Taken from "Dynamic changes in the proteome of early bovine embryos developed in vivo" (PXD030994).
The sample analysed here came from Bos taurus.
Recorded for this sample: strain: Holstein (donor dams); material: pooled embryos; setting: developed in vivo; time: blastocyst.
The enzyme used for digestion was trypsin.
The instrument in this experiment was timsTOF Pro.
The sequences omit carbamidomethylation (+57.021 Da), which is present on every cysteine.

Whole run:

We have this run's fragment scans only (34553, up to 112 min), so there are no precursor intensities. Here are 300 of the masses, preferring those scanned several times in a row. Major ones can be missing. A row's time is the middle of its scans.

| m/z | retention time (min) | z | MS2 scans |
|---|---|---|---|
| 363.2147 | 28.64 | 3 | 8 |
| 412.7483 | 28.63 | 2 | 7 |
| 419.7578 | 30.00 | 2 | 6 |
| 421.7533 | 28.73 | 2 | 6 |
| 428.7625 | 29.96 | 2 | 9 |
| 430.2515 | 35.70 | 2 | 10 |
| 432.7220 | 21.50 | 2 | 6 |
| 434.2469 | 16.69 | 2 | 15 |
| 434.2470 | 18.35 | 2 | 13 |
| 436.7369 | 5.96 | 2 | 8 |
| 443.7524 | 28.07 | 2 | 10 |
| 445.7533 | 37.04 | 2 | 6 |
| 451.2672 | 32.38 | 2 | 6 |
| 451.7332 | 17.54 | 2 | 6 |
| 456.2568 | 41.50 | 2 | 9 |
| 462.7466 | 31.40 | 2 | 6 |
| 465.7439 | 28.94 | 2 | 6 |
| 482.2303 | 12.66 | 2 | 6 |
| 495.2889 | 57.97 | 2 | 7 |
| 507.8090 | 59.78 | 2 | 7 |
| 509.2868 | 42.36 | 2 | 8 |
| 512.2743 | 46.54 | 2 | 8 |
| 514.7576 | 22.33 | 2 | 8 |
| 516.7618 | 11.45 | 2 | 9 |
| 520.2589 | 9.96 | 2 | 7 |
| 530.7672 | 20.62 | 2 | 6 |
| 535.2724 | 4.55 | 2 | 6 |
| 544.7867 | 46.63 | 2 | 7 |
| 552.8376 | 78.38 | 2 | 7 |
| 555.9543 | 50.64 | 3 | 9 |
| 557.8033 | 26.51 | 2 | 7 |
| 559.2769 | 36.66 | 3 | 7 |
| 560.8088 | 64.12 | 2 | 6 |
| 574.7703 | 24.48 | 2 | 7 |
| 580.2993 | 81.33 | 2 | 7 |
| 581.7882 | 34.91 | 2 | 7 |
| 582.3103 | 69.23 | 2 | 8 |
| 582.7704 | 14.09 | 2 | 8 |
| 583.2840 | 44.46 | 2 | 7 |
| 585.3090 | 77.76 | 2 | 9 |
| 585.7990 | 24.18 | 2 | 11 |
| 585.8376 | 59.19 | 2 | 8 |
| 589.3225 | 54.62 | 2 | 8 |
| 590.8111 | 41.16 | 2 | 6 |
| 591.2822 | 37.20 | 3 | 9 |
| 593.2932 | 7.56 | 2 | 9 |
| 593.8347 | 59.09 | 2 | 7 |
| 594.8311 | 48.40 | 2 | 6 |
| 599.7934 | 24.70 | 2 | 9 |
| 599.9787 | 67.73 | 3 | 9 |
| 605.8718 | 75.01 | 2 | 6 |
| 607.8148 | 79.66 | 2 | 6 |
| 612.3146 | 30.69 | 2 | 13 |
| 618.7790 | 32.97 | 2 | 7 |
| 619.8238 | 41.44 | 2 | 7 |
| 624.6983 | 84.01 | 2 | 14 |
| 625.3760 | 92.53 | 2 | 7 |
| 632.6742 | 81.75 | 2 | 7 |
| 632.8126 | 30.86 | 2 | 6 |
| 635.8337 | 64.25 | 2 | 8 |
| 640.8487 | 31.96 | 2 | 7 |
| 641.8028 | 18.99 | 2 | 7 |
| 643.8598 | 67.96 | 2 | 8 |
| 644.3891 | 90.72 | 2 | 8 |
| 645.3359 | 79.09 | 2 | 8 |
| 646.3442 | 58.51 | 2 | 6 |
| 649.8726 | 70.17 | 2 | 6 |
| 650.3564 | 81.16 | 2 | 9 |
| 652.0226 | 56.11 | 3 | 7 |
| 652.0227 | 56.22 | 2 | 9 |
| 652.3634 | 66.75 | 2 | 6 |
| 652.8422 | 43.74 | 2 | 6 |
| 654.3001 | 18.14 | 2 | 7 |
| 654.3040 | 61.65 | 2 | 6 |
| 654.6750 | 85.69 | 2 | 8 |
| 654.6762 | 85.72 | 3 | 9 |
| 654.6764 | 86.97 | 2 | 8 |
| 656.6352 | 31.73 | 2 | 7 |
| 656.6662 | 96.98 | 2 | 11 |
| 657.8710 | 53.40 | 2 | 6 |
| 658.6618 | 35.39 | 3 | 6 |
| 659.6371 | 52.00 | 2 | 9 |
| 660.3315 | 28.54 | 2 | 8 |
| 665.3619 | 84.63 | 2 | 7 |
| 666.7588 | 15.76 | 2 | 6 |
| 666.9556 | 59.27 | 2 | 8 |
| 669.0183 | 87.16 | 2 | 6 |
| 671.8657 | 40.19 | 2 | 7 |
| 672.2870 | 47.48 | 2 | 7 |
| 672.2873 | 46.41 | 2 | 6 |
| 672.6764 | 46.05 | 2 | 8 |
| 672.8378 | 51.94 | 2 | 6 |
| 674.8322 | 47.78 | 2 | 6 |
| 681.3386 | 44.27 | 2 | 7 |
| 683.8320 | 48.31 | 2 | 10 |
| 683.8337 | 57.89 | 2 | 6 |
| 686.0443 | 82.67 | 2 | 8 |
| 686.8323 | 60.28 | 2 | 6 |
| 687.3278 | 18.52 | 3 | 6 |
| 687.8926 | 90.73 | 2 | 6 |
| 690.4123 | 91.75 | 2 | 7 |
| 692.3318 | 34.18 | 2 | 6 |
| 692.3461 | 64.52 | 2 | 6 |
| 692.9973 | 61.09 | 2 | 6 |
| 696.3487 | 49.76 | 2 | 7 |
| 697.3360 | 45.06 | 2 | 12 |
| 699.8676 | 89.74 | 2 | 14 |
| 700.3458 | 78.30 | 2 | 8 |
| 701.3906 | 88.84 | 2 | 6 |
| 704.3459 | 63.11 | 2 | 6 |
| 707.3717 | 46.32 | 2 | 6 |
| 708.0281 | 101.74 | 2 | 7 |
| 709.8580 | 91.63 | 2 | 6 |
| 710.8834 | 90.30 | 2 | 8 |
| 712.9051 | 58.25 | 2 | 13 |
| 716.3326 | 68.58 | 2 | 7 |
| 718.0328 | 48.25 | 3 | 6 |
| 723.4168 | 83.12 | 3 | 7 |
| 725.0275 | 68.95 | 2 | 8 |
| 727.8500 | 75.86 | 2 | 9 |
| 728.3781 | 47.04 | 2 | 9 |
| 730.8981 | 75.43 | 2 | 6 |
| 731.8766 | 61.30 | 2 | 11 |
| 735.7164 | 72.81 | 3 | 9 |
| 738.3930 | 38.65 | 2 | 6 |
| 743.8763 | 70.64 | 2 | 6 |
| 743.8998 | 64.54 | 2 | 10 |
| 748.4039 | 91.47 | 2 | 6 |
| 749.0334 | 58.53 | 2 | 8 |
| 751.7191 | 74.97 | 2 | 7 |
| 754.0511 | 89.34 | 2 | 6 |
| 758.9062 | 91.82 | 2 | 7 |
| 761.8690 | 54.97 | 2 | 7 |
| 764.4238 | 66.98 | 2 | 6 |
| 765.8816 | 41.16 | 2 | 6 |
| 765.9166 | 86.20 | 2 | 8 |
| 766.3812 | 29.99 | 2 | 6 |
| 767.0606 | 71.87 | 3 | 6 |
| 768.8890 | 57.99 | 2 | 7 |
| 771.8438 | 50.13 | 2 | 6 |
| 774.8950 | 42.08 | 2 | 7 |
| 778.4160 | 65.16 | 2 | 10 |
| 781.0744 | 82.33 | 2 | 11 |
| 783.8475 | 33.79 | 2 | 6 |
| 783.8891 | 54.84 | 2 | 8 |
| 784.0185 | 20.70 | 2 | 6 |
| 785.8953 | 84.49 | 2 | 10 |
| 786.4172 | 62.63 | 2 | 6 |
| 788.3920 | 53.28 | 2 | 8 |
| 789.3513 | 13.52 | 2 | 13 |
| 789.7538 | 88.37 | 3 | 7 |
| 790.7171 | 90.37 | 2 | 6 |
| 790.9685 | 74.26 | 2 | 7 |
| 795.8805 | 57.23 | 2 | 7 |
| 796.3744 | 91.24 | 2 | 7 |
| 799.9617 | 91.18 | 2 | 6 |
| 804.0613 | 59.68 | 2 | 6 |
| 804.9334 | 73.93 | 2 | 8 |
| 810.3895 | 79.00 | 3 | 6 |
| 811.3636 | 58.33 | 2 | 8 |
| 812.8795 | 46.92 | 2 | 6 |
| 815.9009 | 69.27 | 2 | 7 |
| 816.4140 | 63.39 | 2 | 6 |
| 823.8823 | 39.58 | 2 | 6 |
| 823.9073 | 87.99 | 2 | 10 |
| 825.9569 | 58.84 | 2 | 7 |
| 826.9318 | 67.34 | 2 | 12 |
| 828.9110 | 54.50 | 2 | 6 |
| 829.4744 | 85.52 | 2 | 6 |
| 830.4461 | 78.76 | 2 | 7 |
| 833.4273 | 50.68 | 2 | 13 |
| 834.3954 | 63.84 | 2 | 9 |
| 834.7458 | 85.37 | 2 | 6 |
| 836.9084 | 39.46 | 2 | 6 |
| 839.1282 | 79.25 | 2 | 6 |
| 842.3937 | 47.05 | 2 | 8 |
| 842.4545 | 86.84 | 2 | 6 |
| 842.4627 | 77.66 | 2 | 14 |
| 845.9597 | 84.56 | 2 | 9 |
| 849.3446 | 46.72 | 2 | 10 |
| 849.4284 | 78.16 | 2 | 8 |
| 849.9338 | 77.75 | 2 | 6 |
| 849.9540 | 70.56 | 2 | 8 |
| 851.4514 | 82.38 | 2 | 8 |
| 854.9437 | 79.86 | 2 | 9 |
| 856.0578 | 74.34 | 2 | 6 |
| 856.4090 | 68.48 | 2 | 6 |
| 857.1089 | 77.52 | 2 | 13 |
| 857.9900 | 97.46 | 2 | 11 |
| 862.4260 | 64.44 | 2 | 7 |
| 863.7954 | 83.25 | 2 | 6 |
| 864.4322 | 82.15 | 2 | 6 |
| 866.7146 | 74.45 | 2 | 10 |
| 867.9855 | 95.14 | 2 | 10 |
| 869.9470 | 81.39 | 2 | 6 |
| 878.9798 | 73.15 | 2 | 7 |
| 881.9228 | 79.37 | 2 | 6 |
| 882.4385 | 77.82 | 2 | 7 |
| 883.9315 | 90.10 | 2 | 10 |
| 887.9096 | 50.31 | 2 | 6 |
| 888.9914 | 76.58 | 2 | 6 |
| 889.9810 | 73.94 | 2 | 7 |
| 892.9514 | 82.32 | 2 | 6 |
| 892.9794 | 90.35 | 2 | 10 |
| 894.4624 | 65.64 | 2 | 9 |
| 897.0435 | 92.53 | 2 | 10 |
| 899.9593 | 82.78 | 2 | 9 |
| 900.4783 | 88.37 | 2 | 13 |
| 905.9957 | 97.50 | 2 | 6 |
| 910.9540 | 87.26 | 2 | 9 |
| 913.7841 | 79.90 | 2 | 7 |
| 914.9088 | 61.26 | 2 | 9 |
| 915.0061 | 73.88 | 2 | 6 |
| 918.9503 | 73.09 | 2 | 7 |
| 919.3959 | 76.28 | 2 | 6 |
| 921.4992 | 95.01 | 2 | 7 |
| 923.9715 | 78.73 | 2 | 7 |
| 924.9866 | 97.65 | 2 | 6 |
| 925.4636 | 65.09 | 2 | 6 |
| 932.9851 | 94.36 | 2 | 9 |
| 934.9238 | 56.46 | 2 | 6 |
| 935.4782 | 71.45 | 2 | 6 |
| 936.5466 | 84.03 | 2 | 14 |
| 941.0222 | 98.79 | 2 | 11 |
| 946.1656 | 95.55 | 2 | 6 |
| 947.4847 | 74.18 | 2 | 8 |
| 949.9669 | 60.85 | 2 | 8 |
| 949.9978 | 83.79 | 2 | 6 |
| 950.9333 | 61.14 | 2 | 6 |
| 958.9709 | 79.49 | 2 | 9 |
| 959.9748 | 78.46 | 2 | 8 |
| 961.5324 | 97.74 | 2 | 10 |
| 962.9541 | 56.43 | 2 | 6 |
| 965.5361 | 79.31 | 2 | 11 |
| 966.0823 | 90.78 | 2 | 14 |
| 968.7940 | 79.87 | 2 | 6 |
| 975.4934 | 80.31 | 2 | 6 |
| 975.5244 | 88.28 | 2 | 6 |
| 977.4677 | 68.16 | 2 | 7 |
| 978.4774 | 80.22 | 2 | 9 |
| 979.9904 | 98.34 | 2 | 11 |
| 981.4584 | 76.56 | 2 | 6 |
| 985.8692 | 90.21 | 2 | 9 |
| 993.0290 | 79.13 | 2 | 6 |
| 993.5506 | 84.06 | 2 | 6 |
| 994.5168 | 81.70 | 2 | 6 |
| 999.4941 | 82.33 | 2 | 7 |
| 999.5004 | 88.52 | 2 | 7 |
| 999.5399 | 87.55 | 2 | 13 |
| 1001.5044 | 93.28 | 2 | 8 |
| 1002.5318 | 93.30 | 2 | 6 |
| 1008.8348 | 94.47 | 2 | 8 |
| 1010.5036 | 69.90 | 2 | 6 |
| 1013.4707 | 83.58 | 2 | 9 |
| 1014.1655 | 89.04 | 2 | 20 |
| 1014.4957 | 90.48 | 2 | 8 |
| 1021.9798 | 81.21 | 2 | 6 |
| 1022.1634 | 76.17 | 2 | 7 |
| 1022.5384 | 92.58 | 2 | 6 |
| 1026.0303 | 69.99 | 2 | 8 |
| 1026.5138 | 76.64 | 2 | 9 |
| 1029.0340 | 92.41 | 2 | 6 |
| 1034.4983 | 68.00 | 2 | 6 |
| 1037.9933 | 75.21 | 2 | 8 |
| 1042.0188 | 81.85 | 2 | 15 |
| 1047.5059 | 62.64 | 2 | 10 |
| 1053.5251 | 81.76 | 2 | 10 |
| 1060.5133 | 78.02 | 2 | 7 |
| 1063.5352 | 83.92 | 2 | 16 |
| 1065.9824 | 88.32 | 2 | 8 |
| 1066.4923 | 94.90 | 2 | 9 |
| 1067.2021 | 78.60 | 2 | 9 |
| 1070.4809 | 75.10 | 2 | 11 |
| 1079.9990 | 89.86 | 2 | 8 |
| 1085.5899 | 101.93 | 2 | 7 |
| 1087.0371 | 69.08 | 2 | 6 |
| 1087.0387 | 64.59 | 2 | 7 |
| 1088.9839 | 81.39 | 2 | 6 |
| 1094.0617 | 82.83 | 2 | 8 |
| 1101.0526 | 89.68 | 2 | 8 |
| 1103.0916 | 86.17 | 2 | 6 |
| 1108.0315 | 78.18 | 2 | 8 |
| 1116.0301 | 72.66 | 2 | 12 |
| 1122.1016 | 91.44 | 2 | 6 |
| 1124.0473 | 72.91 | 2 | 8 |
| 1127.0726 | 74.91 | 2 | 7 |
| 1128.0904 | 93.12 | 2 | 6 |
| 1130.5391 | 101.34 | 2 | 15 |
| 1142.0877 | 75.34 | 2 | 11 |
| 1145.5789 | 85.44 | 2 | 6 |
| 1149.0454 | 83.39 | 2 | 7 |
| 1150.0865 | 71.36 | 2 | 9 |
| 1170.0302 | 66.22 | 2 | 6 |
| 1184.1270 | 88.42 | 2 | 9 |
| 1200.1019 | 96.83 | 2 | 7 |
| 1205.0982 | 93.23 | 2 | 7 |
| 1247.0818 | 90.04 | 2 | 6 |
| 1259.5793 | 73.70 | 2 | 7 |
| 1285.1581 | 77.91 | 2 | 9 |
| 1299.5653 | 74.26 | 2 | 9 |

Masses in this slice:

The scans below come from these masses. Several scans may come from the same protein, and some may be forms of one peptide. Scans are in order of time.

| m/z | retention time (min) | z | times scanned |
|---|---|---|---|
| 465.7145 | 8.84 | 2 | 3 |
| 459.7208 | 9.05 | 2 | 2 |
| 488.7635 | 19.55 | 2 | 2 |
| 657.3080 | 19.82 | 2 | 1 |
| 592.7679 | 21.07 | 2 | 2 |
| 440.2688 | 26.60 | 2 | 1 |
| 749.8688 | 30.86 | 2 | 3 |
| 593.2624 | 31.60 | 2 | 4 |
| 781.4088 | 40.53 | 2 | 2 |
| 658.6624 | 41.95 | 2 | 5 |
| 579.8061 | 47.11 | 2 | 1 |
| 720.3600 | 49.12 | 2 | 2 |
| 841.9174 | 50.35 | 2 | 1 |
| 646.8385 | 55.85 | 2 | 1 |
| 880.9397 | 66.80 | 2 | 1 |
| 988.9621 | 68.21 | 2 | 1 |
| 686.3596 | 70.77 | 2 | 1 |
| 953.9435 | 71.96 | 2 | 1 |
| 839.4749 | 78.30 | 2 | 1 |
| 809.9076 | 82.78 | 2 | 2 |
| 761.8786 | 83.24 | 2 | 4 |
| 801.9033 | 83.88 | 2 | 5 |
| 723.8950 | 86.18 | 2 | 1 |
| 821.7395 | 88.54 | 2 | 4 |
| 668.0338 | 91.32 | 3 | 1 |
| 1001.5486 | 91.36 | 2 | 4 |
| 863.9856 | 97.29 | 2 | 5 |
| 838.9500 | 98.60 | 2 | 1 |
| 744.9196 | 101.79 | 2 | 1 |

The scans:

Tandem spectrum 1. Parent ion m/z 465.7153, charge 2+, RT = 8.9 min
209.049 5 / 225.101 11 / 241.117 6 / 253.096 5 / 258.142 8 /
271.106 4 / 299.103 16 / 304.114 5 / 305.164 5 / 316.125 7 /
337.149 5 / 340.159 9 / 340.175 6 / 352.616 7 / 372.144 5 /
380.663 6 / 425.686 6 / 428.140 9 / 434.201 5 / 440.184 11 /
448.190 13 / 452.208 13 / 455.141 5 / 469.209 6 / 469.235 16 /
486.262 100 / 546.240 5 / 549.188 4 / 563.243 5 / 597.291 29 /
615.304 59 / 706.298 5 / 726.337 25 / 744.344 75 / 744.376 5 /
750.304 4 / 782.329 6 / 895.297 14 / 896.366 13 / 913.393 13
Sequence: WEEPNQK [0.98]
Marked peaks: 486.26 -> y4+, 744.34 -> y6+, 615.30 -> y5+, 597.29 -> y5-H2O+, 726.34 -> y6-H2O+, 469.24 -> y4-NH3+, 340.16 -> PNQ internal, 258.14 -> y2-NH3+, 316.13 -> b2+

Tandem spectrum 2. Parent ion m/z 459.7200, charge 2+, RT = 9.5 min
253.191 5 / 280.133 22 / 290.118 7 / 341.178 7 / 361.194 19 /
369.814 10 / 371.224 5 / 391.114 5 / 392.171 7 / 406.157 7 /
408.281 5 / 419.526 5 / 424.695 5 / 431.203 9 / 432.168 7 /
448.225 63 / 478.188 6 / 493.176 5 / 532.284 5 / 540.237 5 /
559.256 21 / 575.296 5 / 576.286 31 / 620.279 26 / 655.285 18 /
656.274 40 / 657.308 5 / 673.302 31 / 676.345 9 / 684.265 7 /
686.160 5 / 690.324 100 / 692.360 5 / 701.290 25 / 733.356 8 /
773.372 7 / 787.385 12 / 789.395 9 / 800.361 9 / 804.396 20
Sequence: EVNQSWR [0.99]
Marked peaks: 690.32 -> y5+, 448.23 -> y3+, 576.29 -> y4+, 673.30 -> y5-NH3+, 280.13 -> y4-NH3++, 559.26 -> y4-NH3+, 361.19 -> y2+, 789.40 -> y6+, 431.20 -> y3-NH3+, 540.24 -> b5-H2O+

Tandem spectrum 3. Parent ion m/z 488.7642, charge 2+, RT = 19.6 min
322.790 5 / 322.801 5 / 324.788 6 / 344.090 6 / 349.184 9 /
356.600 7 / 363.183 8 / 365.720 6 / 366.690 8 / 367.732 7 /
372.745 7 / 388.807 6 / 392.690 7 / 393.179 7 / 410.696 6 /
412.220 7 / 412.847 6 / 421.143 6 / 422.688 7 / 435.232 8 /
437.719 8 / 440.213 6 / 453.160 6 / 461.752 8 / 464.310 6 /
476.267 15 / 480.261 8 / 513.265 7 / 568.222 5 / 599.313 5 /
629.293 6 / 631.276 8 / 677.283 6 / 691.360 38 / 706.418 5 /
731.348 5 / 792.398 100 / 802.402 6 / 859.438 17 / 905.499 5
Sequence: ALTSQLTDK [0.99]
Marked peaks: 792.40 -> y7+, 691.36 -> y6+, 476.27 -> y4+, 363.18 -> y3+, 480.26 -> parent-NH3++, 905.50 -> y8+

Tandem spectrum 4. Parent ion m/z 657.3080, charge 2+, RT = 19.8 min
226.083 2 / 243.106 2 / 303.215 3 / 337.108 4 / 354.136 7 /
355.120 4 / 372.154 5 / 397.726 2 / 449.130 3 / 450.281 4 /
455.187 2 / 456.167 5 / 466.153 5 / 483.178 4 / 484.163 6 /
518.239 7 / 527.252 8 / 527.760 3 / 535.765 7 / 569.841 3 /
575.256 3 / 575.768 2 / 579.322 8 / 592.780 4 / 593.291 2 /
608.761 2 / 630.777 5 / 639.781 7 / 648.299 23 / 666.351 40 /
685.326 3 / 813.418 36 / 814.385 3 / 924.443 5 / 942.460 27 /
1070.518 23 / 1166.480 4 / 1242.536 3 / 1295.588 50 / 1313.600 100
Sequence: ENQEFSEFRK [0.99]
Marked peaks: 1313.60 -> parent+, 666.35 -> y5+, 813.42 -> y6+, 942.46 -> y7+, 648.30 -> parent-H2O++, 1070.52 -> y8+, 579.32 -> y4+, 527.25 -> y8-NH3++, 535.77 -> y8++, 354.14 -> b3-H2O+, 484.16 -> b4-NH3+, 924.44 -> y7-H2O+, 372.15 -> b3+, 450.28 -> y3+, 355.12 -> b3-NH3+, 592.78 -> y9++, 483.18 -> b4-H2O+, 575.26 -> b9-H2O++, 303.22 -> y2+, 243.11 -> NQ internal, 226.08 -> b2-H2O+

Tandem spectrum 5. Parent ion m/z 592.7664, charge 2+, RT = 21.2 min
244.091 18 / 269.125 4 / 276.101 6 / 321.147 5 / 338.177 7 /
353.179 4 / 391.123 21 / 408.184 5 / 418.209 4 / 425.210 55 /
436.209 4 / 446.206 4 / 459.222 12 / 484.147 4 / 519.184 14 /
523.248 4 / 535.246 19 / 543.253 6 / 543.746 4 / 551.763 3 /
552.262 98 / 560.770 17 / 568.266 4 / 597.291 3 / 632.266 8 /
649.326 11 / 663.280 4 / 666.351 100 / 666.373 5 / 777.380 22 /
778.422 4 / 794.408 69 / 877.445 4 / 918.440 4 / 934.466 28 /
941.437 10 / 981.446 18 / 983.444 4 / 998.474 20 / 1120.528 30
Sequence: DAGM(ox)QLQSYR [0.99]
Marked peaks: 666.35 -> y5+, 794.41 -> y6+, 425.21 -> y3+, 934.47 -> y8-CH4SO+, 777.38 -> y6-NH3+, 391.12 -> b4+, 998.47 -> y8+, 535.25 -> y9++, 244.09 -> b3+, 981.45 -> y8-NH3+, 560.77 -> parent-CH4SO++, 519.18 -> b5+, 649.33 -> y5-NH3+, 941.44 -> y7+, 632.27 -> b6+, 338.18 -> y2+, 408.18 -> y3-NH3+, 321.15 -> y2-NH3+, 568.27 -> b6-CH4SO+, 877.45 -> y7-CH4SO+, 446.21 -> GM(ox)QL internal

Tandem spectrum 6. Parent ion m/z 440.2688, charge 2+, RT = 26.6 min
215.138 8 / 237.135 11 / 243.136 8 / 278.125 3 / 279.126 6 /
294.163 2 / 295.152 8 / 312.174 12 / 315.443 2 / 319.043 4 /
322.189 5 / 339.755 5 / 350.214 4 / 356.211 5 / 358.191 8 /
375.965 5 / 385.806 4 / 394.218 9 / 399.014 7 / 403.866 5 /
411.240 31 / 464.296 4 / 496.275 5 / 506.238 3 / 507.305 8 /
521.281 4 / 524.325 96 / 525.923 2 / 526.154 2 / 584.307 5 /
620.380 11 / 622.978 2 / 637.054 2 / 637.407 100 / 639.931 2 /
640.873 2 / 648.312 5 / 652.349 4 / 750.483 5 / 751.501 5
Sequence: ELLLVHR [0.99]
Marked peaks: 637.41 -> y5+, 524.33 -> y4+, 411.24 -> y3+, 312.17 -> y2+, 620.38 -> y5-NH3+, 394.22 -> y3-NH3+, 295.15 -> y2-NH3+, 507.31 -> y4-NH3+, 215.14 -> a2+, 243.14 -> b2+, 750.48 -> y6+, 356.21 -> b3+, 350.21 -> LVH internal, 294.16 -> y2-H2O+

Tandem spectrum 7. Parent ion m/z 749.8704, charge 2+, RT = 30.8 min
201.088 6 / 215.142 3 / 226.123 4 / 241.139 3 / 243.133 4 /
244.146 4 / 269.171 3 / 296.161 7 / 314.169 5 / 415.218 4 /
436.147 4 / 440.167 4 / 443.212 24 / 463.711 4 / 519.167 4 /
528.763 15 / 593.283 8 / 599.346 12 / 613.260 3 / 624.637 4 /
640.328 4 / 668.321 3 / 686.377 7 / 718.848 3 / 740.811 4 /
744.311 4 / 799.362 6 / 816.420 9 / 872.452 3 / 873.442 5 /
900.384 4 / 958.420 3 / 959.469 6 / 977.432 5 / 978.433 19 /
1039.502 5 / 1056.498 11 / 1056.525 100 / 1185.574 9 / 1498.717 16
Sequence: EALEPSGESPIQNK [0.99]
Marked peaks: 1056.53 -> y10+, 443.21 -> b4+, 528.76 -> y10++, 599.35 -> y5+, 1185.57 -> y11+, 593.28 -> y11++, 296.16 -> b3-H2O+, 686.38 -> y6+, 959.47 -> y9+, 201.09 -> b2+, 314.17 -> b3+, 1039.50 -> y10-NH3+, 900.38 -> b9+, 243.13 -> LE internal, 415.22 -> a4+, 872.45 -> y8+

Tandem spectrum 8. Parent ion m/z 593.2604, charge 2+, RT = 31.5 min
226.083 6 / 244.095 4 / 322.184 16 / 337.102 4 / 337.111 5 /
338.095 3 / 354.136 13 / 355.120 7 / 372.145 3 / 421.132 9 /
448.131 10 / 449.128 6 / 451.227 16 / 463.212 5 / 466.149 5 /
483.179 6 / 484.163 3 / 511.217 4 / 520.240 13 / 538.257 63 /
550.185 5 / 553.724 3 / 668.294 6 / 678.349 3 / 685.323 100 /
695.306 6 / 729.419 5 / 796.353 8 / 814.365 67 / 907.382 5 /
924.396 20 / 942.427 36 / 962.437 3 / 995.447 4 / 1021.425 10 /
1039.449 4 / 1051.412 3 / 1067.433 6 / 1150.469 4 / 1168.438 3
Compared with scan 4, this peptide measures about 128.10 Da lighter. Shared peaks include scan 4's b3+. Shifted by that mass: scan 4's y3+ to 322.18 (y2+ here), y4+ to 451.23 (y3+ here), y5+ to 538.26 (y4+ here), y6+ to 685.32 (y5+ here), y7+ to 814.37 (y6+ here).
Sequence: ENQEFSEFR [0.99]
Marked peaks: 685.32 -> y5+, 814.37 -> y6+, 538.26 -> y4+, 942.43 -> y7+, 924.40 -> y7-H2O+, 322.18 -> y2+, 451.23 -> y3+, 354.14 -> b3-H2O+, 520.24 -> y4-H2O+, 796.35 -> y6-H2O+, 355.12 -> b3-NH3+, 226.08 -> b2-H2O+, 483.18 -> b4-H2O+, 668.29 -> y5-NH3+, 1039.45 -> y8-NH3+, 511.22 -> FSEF internal, 244.10 -> b2+, 484.16 -> b4-NH3+, 372.15 -> b3+

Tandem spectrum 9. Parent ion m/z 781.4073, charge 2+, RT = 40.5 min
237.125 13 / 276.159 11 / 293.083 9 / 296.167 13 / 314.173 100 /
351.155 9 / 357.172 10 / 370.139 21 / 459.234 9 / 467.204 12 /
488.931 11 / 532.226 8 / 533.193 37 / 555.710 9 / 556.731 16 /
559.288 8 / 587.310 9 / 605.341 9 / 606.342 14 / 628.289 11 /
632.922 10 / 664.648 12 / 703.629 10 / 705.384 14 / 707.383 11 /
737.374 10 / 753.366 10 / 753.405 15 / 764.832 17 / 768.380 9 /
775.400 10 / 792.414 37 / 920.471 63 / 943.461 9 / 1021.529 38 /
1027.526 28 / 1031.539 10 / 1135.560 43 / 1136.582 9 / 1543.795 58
Sequence: AIELNTQSTNITTR [0.90]
Marked peaks: 920.47 -> y8+, 1135.56 -> y10+, 792.41 -> y7+, 705.38 -> y6+, 737.37 -> y13-NH3++, 357.17 -> ELN internal, 753.37 -> b7-NH3+, 587.31 -> y5-NH3+

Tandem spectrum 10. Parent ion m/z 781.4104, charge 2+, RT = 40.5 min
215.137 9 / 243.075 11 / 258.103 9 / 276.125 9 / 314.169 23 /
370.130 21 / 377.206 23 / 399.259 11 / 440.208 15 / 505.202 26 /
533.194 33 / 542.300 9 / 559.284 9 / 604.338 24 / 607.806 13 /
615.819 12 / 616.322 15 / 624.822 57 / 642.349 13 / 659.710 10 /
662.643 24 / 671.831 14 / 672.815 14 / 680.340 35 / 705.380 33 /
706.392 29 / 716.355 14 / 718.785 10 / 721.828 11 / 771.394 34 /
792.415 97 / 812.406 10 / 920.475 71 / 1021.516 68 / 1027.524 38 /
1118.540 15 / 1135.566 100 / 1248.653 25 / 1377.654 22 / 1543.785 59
The same precursor as scan 9 and at about the same time. Recurring here: that scan's y6+, y7+, y8+ and y10+.
Sequence: AIELNTQSTNITTR [0.99]
Marked peaks: 1135.57 -> y10+, 792.42 -> y7+, 920.48 -> y8+, 1021.52 -> y9+, 624.82 -> y11++, 680.34 -> y12-H2O++, 705.38 -> y6+, 1248.65 -> y11+, 604.34 -> y5+, 377.21 -> y3+, 314.17 -> b3+, 616.32 -> y11-NH3++, 1118.54 -> y10-NH3+, 642.35 -> b6+, 615.82 -> y11-H2O++, 215.14 -> IT internal, 559.28 -> y10-H2O++

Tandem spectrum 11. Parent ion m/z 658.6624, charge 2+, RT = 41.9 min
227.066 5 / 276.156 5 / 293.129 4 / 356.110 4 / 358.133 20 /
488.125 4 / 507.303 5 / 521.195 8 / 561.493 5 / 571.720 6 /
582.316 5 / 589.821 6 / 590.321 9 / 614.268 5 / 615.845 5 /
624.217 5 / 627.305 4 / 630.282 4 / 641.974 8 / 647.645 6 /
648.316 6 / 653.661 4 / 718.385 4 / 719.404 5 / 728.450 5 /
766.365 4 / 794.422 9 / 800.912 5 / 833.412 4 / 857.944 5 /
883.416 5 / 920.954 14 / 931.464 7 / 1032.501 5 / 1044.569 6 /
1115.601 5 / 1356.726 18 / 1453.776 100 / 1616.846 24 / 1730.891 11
Sequence: unknown

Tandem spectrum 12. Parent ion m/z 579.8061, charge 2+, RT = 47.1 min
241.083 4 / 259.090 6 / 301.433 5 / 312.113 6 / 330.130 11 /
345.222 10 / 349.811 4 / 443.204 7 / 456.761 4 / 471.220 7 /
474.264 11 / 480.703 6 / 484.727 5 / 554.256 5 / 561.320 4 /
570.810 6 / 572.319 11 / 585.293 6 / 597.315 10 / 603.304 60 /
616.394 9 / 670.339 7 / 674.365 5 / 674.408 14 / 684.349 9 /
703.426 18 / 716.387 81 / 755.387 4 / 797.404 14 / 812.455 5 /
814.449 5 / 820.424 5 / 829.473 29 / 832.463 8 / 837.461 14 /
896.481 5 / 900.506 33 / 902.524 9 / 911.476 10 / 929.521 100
Sequence: EEALIEEVAR [0.90]
Marked peaks: 716.39 -> y6+, 603.30 -> y5+, 900.51 -> y8+, 829.47 -> y7+, 330.13 -> b3+, 474.26 -> y4+, 345.22 -> y3+, 312.11 -> b3-H2O+, 585.29 -> y5-H2O+, 259.09 -> b2+, 812.46 -> y7-NH3+, 241.08 -> b2-H2O+

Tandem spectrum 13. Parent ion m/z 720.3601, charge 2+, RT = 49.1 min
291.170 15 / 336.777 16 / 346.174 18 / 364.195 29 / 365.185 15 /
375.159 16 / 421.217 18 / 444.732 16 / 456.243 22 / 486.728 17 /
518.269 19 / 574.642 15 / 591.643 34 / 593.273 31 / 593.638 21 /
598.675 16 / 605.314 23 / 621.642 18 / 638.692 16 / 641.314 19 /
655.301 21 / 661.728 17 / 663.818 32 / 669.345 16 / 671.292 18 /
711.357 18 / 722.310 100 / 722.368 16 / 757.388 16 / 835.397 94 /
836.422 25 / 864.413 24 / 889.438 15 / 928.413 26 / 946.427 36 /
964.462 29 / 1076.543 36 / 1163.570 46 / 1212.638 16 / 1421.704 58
Sequence: LYSLQLEEETSK [0.99]
Marked peaks: 722.31 -> y6+, 835.40 -> y7+, 1163.57 -> y10+, 1076.54 -> y9+, 946.43 -> y8-NH3+, 663.82 -> y11++, 593.27 -> y5+, 655.30 -> y11-NH3++, 711.36 -> parent-H2O++, 346.17 -> b3-H2O+

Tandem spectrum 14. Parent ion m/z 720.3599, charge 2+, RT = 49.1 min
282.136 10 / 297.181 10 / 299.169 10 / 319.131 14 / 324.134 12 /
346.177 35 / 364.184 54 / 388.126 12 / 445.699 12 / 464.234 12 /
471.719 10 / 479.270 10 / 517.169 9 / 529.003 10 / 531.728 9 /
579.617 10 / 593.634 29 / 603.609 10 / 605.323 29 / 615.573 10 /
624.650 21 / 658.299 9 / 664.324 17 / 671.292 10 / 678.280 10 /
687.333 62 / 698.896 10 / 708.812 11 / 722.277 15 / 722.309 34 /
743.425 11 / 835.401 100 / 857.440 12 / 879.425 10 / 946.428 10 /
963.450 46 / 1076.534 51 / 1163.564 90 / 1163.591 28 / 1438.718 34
Same precursor as scan 13 and at about the same time. The peaks in common include scan 13's y6+, y7+, y9+ and y10+.
Sequence: LYSLQLEEETSK [0.99]
Marked peaks: 835.40 -> y7+, 364.18 -> b3+, 1076.53 -> y9+, 963.45 -> y8+, 346.18 -> b3-H2O+, 722.31 -> y6+, 605.32 -> b5+, 1163.59 -> y10+, 464.23 -> y4+, 946.43 -> y8-NH3+

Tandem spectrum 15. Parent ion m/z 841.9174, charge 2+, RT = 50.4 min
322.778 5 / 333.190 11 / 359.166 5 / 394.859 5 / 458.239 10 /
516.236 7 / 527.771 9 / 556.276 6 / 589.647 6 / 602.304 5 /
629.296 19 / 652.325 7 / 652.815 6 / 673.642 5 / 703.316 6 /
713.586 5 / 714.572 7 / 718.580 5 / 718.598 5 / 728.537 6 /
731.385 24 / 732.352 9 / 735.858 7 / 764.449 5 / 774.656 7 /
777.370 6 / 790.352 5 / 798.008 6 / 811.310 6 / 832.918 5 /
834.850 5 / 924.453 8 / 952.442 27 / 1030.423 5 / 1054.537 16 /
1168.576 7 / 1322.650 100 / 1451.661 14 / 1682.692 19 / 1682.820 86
Sequence: VGGFPGGGPPEPGSETLK [0.90]
Marked peaks: 1322.65 -> y14+, 1682.82 -> parent+, 952.44 -> b11+, 731.39 -> y7+, 629.30 -> b8+, 1054.54 -> y10+, 458.24 -> b5+, 527.77 -> y10++, 924.45 -> a11+, 1168.58 -> y12+, 652.82 -> y14-H2O++, 556.28 -> y11++, 359.17 -> GGFP internal, 832.92 -> parent-H2O++

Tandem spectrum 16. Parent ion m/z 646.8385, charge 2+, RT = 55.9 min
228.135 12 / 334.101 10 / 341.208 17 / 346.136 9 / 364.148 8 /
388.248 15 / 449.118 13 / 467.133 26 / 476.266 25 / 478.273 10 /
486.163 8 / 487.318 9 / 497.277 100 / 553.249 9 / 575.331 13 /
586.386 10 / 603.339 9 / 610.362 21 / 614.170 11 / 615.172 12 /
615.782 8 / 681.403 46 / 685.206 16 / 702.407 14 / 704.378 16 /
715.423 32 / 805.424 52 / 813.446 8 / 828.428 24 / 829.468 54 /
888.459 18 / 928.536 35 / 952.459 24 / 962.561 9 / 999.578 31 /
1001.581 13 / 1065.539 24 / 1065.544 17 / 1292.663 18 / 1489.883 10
Sequence: LNLM(ox)TEVSELK [0.99]
Marked peaks: 805.42 -> y7+, 476.27 -> y4+, 952.46 -> y8+, 1292.66 -> parent+, 888.46 -> y8-CH4SO+, 1065.54 -> y9+, 704.38 -> y6+, 575.33 -> y5+, 228.14 -> b2+
Apparently also in the isolation window: EYAVNEVVAGIK, 2+, precursor 646.35. Ions: 364.15 -> b3+, 487.32 -> y5+, 586.39 -> y6+, 829.47 -> y8+, 928.54 -> y9+, 999.58 -> y10+

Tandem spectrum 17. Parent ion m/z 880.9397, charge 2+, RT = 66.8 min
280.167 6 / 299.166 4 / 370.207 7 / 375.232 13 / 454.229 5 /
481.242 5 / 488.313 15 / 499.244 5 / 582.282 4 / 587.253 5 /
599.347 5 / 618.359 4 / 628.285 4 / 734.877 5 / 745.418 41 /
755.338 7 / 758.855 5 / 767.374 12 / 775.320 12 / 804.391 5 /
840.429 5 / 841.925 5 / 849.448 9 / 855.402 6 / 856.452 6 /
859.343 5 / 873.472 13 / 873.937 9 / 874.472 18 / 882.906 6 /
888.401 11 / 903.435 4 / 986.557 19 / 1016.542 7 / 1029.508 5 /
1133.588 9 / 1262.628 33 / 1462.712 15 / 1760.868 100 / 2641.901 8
Sequence: LNAAEEM(ox)LQQELLSR [0.99]
Marked peaks: 1760.87 -> parent+, 745.42 -> y6+, 1262.63 -> y10+, 986.56 -> y8+, 488.31 -> y4+, 1462.71 -> y12+, 375.23 -> y3+, 873.47 -> y7+, 767.37 -> y13++, 775.32 -> b7+, 888.40 -> b8+, 1133.59 -> y9+, 370.21 -> b4+, 856.45 -> y7-NH3+, 758.86 -> y13-NH3++, 599.35 -> y5-H2O+, 481.24 -> b5-H2O+, 499.24 -> b5+, 299.17 -> b3+, 628.29 -> b6+

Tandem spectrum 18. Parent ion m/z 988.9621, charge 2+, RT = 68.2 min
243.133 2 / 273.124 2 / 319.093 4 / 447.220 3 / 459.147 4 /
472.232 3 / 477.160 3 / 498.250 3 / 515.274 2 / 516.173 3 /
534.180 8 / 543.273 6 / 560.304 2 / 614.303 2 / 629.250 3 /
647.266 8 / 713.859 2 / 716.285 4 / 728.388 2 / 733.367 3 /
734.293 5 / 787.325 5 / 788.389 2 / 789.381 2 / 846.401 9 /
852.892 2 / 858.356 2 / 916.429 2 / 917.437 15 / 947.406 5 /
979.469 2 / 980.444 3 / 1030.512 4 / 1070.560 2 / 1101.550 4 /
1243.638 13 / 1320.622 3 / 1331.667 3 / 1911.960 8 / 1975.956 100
Sequence: (ac)-M(ox)ETGGLSAAALANGDLGSQR [0.90]
Marked peaks: 917.44 -> y9+, 1243.64 -> y13+, 846.40 -> y8+, 647.27 -> b6+, 534.18 -> b5+, 734.29 -> b7+, 787.33 -> b8-H2O+, 947.41 -> b10+, 1101.55 -> y11+, 1030.51 -> y10+, 319.09 -> b2+, 459.15 -> b4-H2O+, 716.29 -> b7-H2O+, 629.25 -> b6-H2O+, 447.22 -> y4+, 980.44 -> parent-NH3++, 516.17 -> b5-H2O+, 477.16 -> b4+, 560.30 -> y5+, 858.36 -> b9-H2O+, 713.86 -> y15-NH3++

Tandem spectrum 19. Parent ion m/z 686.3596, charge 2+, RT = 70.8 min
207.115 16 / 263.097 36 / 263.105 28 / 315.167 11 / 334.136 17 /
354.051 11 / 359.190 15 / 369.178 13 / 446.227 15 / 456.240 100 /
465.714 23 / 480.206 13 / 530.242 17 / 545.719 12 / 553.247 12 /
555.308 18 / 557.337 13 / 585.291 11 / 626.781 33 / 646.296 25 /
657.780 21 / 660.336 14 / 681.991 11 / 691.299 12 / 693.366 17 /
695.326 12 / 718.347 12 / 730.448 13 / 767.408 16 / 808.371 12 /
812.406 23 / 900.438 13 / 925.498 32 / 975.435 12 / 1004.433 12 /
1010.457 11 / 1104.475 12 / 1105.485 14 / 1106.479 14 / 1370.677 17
Sequence: DFALLQEVPPDK [0.99]
Marked peaks: 456.24 -> y4+, 925.50 -> y8+, 263.11 -> b2+, 812.41 -> y7+, 555.31 -> y5+, 334.14 -> b3+, 359.19 -> y3+

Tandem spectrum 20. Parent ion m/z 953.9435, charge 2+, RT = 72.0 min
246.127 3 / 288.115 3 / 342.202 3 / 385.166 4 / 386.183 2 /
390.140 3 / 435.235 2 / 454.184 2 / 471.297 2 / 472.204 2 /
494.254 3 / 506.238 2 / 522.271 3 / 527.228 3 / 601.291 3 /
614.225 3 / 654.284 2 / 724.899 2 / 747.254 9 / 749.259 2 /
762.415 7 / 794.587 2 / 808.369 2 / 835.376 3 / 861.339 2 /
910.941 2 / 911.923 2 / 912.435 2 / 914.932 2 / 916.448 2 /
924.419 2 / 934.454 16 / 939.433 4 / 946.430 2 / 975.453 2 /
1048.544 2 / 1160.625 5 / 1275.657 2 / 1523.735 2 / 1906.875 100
Sequence: SPAESCDLLGDIQTCIK [0.90]
Marked peaks: 1906.88 -> parent+, 934.45 -> y8+, 747.25 -> b7+, 762.42 -> y6+, 1160.63 -> y10+, 385.17 -> b4+, 288.12 -> AES internal, 390.14 -> QTC internal, 342.20 -> DLL internal, 614.23 -> b6-H2O+, 454.18 -> b5-H2O+, 472.20 -> b5+, 1275.66 -> y11+, 916.45 -> y8-H2O+

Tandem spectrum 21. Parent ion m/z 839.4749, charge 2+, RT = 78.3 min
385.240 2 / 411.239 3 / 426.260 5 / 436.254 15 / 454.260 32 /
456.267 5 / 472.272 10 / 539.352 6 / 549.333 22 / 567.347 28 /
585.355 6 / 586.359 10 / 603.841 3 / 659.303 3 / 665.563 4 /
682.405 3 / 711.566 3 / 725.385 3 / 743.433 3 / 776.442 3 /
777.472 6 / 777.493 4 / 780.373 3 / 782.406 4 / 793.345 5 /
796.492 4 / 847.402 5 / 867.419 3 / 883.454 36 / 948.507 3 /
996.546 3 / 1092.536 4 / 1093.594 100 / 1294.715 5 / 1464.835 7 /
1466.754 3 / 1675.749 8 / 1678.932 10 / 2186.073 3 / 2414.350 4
Sequence: LGTLSIPLPPAQSLDR [0.90]
Marked peaks: 1093.59 -> y10+, 883.45 -> y8+, 454.26 -> b5-H2O+, 567.35 -> b6-H2O+, 472.27 -> b5+, 585.36 -> b6+, 777.47 -> b8-H2O+, 996.55 -> y9+, 682.41 -> b7+, 603.84 -> y11++, 385.24 -> b4+

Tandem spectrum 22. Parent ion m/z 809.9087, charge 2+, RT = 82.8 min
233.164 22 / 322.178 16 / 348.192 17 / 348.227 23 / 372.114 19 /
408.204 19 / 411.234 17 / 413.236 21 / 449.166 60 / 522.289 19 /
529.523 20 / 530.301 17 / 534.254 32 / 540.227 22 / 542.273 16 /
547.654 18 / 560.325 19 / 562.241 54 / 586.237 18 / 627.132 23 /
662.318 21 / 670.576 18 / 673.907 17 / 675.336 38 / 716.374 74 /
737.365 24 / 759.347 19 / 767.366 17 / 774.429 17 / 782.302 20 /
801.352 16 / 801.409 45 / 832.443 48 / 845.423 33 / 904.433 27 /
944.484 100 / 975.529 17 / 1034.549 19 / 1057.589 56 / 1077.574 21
Sequence: DFADILVEPTLEEK [0.90]
Marked peaks: 944.48 -> y8+, 716.37 -> y6+, 449.17 -> b4+, 1057.59 -> y9+, 562.24 -> b5+, 801.41 -> parent-NH3++, 675.34 -> b6+, 845.42 -> y7+, 534.25 -> a5+, 413.24 -> ADIL internal

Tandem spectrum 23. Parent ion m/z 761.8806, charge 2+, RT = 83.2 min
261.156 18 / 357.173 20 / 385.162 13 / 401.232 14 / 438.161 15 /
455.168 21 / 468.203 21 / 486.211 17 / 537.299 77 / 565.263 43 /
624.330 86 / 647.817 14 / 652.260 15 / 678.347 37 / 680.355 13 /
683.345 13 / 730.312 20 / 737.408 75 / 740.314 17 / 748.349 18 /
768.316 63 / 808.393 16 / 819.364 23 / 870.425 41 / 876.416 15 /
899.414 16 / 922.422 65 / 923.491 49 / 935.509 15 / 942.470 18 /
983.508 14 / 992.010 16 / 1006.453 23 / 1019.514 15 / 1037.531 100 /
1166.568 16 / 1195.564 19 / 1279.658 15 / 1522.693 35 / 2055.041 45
Sequence: ENLENWLSYLNK [0.99]
Marked peaks: 1037.53 -> y8+, 624.33 -> y5+, 537.30 -> y4+, 737.41 -> y6+, 768.32 -> b6-H2O+, 923.49 -> y7+, 468.20 -> b4-H2O+, 357.17 -> b3+, 261.16 -> y2+, 486.21 -> b4+, 899.41 -> b7+, 1166.57 -> y9+, 1019.51 -> y8-H2O+, 1279.66 -> y10+

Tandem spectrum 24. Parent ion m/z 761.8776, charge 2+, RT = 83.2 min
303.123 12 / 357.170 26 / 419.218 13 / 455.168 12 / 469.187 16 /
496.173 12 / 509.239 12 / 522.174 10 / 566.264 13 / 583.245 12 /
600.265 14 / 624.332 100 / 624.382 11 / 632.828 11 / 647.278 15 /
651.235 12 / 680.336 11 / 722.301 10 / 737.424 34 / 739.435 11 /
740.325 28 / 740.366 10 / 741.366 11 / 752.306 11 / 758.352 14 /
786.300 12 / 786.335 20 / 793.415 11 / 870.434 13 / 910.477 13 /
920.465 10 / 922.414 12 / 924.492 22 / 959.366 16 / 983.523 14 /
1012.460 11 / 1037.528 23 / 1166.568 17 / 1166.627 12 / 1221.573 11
Same precursor as scan 23 and at about the same time. Recurring here: scan 23's b3+, y5+, y6+, y8+ and y9+.
Sequence: ENLENWLSYLNK [0.90]
Marked peaks: 624.33 -> y5+, 737.42 -> y6+, 357.17 -> b3+, 1037.53 -> y8+, 786.34 -> b6+, 1166.57 -> y9+, 469.19 -> b4-NH3+, 600.27 -> b5+, 583.25 -> b5-NH3+

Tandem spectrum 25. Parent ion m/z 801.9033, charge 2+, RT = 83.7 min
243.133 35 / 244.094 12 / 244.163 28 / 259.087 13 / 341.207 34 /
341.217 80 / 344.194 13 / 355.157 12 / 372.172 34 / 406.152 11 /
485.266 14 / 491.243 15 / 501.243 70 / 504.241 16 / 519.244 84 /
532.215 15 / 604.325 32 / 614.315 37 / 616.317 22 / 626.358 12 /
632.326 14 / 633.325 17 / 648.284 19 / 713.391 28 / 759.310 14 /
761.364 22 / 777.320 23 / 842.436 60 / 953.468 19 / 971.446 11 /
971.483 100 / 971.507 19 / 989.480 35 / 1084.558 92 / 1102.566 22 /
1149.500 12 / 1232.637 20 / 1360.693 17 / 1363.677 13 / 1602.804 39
Sequence: IEEFLEEVLCPPK [0.99]
Marked peaks: 971.48 -> y8+, 1084.56 -> y9+, 519.24 -> b4+, 341.22 -> y3+, 501.24 -> y4+, 842.44 -> y7+, 1602.80 -> parent+, 614.32 -> b5-H2O+, 989.48 -> b8+, 243.13 -> b2+, 372.17 -> b3+, 604.33 -> a5+, 713.39 -> y6+, 244.16 -> y2+, 761.36 -> b6+, 1102.57 -> b9+, 616.32 -> y10++, 953.47 -> y8-H2O+, 1360.69 -> y11+, 632.33 -> b5+

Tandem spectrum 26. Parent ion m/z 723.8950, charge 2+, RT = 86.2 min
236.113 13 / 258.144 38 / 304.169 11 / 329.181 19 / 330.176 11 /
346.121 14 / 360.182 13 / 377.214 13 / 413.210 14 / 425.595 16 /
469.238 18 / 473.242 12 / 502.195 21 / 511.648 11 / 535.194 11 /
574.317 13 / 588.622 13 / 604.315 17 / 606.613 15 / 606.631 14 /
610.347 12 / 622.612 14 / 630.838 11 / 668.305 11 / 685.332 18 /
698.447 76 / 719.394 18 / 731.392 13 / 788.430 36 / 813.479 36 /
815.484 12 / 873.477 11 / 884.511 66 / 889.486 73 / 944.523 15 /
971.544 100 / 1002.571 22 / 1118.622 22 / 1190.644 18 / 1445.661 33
Sequence: SVAAFSADPLSLLR [0.90]
Marked peaks: 971.54 -> y9+, 698.45 -> y6+, 884.51 -> y8+, 258.14 -> b3+, 813.48 -> y7+, 1118.62 -> y10+, 329.18 -> b4+

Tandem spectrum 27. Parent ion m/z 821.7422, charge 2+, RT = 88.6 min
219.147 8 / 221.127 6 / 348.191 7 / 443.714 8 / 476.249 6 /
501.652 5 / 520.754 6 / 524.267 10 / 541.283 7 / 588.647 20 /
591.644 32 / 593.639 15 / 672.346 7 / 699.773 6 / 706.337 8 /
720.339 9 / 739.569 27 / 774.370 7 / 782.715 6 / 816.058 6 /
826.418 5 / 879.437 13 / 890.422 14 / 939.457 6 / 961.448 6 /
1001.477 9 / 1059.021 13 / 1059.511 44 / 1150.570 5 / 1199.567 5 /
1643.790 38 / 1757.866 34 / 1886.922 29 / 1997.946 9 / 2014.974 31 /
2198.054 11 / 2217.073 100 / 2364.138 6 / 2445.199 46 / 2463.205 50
Sequence: no peptide assigned

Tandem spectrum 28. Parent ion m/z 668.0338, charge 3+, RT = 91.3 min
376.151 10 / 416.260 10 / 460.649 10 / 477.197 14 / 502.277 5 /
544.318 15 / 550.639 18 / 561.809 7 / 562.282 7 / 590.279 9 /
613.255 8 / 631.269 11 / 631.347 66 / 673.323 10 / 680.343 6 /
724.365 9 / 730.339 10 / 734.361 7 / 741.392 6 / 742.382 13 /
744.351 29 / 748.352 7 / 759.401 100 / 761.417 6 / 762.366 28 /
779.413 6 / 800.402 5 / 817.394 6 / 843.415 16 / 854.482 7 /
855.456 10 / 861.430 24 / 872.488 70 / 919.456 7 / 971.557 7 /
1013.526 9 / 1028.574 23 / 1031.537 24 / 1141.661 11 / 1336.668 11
Sequence: LTM(ox)DLTAVLGVLQSQQLR [0.99]
Marked peaks: 759.40 -> y6+, 872.49 -> y7+, 631.35 -> y5+, 744.35 -> b7-H2O+, 762.37 -> b7+, 861.43 -> b8+, 1031.54 -> b10+, 1028.57 -> y9+, 843.42 -> b8-H2O+, 544.32 -> y4+, 477.20 -> b4+, 742.38 -> y6-NH3+, 1141.66 -> y10+, 376.15 -> M(ox)DL internal, 416.26 -> y3+, 673.32 -> b6-H2O+, 855.46 -> y7-NH3+, 590.28 -> b5+, 1013.53 -> b10-H2O+, 971.56 -> y8+, 854.48 -> y7-H2O+, 741.39 -> y6-H2O+

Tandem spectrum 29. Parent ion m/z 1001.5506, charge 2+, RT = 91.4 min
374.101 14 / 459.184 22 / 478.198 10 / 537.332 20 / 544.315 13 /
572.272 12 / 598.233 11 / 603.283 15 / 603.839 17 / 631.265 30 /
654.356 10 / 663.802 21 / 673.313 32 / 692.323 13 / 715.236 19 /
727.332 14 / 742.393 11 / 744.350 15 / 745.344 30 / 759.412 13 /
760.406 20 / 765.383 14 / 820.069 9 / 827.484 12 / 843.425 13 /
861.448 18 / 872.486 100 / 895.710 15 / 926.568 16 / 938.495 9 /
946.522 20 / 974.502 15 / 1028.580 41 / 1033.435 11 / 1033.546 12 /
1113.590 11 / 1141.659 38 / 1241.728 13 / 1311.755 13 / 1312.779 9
The same neutral mass as scan 28, in a different charge state and at about the same time. Shared peaks include that scan's b8+, y4+, y6+, y7+, y9+ and y10+.
Sequence: LTM(ox)DLTAVLGVLQSQQLR [0.90]
Marked peaks: 872.49 -> y7+, 1028.58 -> y9+, 1141.66 -> y10+, 673.31 -> b6-H2O+, 459.18 -> b4-H2O+, 946.52 -> a9+, 861.45 -> b8+, 744.35 -> b7-H2O+, 974.50 -> b9+, 544.32 -> y4+, 759.41 -> y6+, 843.43 -> b8-H2O+, 1311.76 -> y12+, 572.27 -> b5-H2O+, 742.39 -> y6-NH3+

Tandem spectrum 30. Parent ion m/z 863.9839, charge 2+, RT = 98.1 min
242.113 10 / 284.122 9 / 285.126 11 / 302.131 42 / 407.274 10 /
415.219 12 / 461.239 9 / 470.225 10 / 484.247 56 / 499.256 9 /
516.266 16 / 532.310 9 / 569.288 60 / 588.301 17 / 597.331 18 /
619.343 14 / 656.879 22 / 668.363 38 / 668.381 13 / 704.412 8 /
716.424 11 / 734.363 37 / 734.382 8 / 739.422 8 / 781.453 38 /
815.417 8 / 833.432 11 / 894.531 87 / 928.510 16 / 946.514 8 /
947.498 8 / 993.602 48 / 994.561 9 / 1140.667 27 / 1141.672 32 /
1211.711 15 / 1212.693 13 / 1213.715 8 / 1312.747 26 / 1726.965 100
Sequence: DVSLTAFVLIALHEAK [0.99]
Marked peaks: 1726.97 -> parent+, 894.53 -> y8+, 569.29 -> b6-H2O+, 484.25 -> y4+, 993.60 -> y9+, 302.13 -> b3+, 781.45 -> y7+, 668.36 -> y6+, 734.36 -> b7+, 1141.67 -> y10+ M+1, 1140.67 -> y10+, 1312.75 -> y12+, 656.88 -> y12++, 597.33 -> y5+, 516.27 -> b5+, 928.51 -> b9-H2O+, 1211.71 -> y11+, 415.22 -> b4+, 833.43 -> b8+, 284.12 -> b3-H2O+, 815.42 -> b8-H2O+, 704.41 -> y13-H2O++, 946.51 -> b9+

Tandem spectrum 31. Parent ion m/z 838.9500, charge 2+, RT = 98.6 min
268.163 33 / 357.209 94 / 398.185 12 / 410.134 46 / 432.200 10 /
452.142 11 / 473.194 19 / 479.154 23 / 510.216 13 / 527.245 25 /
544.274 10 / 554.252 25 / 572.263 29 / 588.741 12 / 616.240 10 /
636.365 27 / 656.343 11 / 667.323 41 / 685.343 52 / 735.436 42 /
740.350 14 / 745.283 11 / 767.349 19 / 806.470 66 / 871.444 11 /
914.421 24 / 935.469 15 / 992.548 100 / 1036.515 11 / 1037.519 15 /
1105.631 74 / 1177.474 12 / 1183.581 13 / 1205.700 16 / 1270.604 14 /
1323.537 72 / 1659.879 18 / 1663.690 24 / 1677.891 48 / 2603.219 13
Sequence: AGTNEVLWAVVAAFTK [0.90]
Marked peaks: 992.55 -> y9+, 1105.63 -> y10+, 806.47 -> y8+, 685.34 -> b7+, 735.44 -> y7+, 572.26 -> b6+, 636.37 -> y6+, 554.25 -> b6-H2O+, 473.19 -> b5+

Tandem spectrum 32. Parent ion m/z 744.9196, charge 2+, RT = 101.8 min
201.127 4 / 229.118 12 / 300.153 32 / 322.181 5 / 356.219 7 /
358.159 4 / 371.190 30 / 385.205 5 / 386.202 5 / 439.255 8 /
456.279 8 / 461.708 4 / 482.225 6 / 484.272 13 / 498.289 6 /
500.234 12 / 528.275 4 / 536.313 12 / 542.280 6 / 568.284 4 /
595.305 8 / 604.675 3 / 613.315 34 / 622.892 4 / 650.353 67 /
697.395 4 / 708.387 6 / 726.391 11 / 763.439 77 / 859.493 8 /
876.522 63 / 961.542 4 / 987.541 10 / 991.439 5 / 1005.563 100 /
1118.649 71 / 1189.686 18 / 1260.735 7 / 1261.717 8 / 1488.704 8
Sequence: DLAALELLNTLFR [0.99]
Marked peaks: 1005.56 -> y8+, 763.44 -> y6+, 1118.65 -> y9+, 650.35 -> y5+, 876.52 -> y7+, 613.32 -> b6+, 300.15 -> b3+, 371.19 -> b4+, 1189.69 -> y10+, 484.27 -> b5+, 229.12 -> b2+, 536.31 -> y4+, 726.39 -> b7+, 595.31 -> b6-H2O+, 859.49 -> y7-NH3+, 456.28 -> a5+, 708.39 -> b7-H2O+, 385.21 -> AALE internal, 322.18 -> y2+

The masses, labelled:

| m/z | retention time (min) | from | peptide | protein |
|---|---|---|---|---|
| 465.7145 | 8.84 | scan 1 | WEEPNQK | C3 |
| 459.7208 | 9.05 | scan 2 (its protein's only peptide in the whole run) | EVNQSWR | FOLR1 (rests on one peptide) |
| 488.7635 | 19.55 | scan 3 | ALTSQLTDK | ME2 |
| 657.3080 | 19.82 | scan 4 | ENQEFSEFRK | NIPSNAP2 |
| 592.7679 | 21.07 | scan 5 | DAGM(ox)QLQSYR | GOT2 |
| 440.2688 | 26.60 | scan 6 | ELLLVHR | B3GNT3 |
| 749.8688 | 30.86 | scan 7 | EALEPSGESPIQNK | ERLIN1 |
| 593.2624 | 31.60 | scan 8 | ENQEFSEFR | NIPSNAP2 |
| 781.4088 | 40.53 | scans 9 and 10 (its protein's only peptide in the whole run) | AIELNTQSTNITTR | NGRN (rests on one peptide) |
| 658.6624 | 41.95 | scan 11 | unlabelled | - |
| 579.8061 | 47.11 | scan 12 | EEALIEEVAR | MYBBP1A |
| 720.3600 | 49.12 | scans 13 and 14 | LYSLQLEEETSK | MTRF1L |
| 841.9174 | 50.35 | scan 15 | VGGFPGGGPPEPGSETLK | SALL4 |
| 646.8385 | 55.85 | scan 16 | LNLM(ox)TEVSELK | PPFIBP2 |
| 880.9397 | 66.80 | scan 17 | LNAAEEM(ox)LQQELLSR | PPFIBP2 |
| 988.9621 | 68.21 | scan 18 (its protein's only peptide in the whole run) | (ac)-M(ox)ETGGLSAAALANGDLGSQR | TBCC (rests on one peptide) |
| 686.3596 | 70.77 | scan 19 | DFALLQEVPPDK | B3GNT3 |
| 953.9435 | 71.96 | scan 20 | SPAESCDLLGDIQTCIK | MYBBP1A |
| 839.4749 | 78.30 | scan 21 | LGTLSIPLPPAQSLDR | POLR1E |
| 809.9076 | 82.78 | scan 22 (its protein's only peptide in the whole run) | DFADILVEPTLEEK | MDN1 (rests on one peptide) |
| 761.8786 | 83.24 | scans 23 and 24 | ENLENWLSYLNK | GNL3 |
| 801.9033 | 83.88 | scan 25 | IEEFLEEVLCPPK | CLIC4 |
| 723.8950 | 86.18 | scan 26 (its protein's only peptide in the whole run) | SVAAFSADPLSLLR | ARAP1 (rests on one peptide) |
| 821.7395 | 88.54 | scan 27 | unlabelled | - |
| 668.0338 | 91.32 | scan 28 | LTM(ox)DLTAVLGVLQSQQLR | MYBBP1A |
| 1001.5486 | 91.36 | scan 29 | LTM(ox)DLTAVLGVLQSQQLR | MYBBP1A |
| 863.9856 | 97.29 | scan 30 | DVSLTAFVLIALHEAK | C3 |
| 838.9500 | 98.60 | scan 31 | AGTNEVLWAVVAAFTK | GOLPH3 |
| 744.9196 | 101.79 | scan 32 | DLAALELLNTLFR | MYBBP1A |

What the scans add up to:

- Scans 1 and 30: 2 peptides of Complement C3 (C3, Q2UVX4). These scans cover residues 1139-1154 and 1219-1225 of its 1661 residues.
- Scans 4 and 8: 2 peptides of Glioblastoma amplified sequence (NIPSNAP2, Q3SWX4). These scans cover residues 146-155 of its 286 residues.
- Scans 6 and 19: 2 peptides of Hexosyltransferase (B3GNT3, A4IFK5). These scans cover residues 91-102 and 339-345 of its 372 residues.
- Scans 12, 20, 28, 29 and 32: 4 peptides of MYB binding protein 1a (MYBBP1A, E1BKX3). These scans cover residues 472-481, 613-629, 1095-1107 and 1114-1131 of its 1353 residues.
- Scans 16 and 17: 2 peptides of PPFIA binding protein 2 (PPFIBP2, F1N311). These scans cover residues 153-167 and 175-185 of its 925 residues.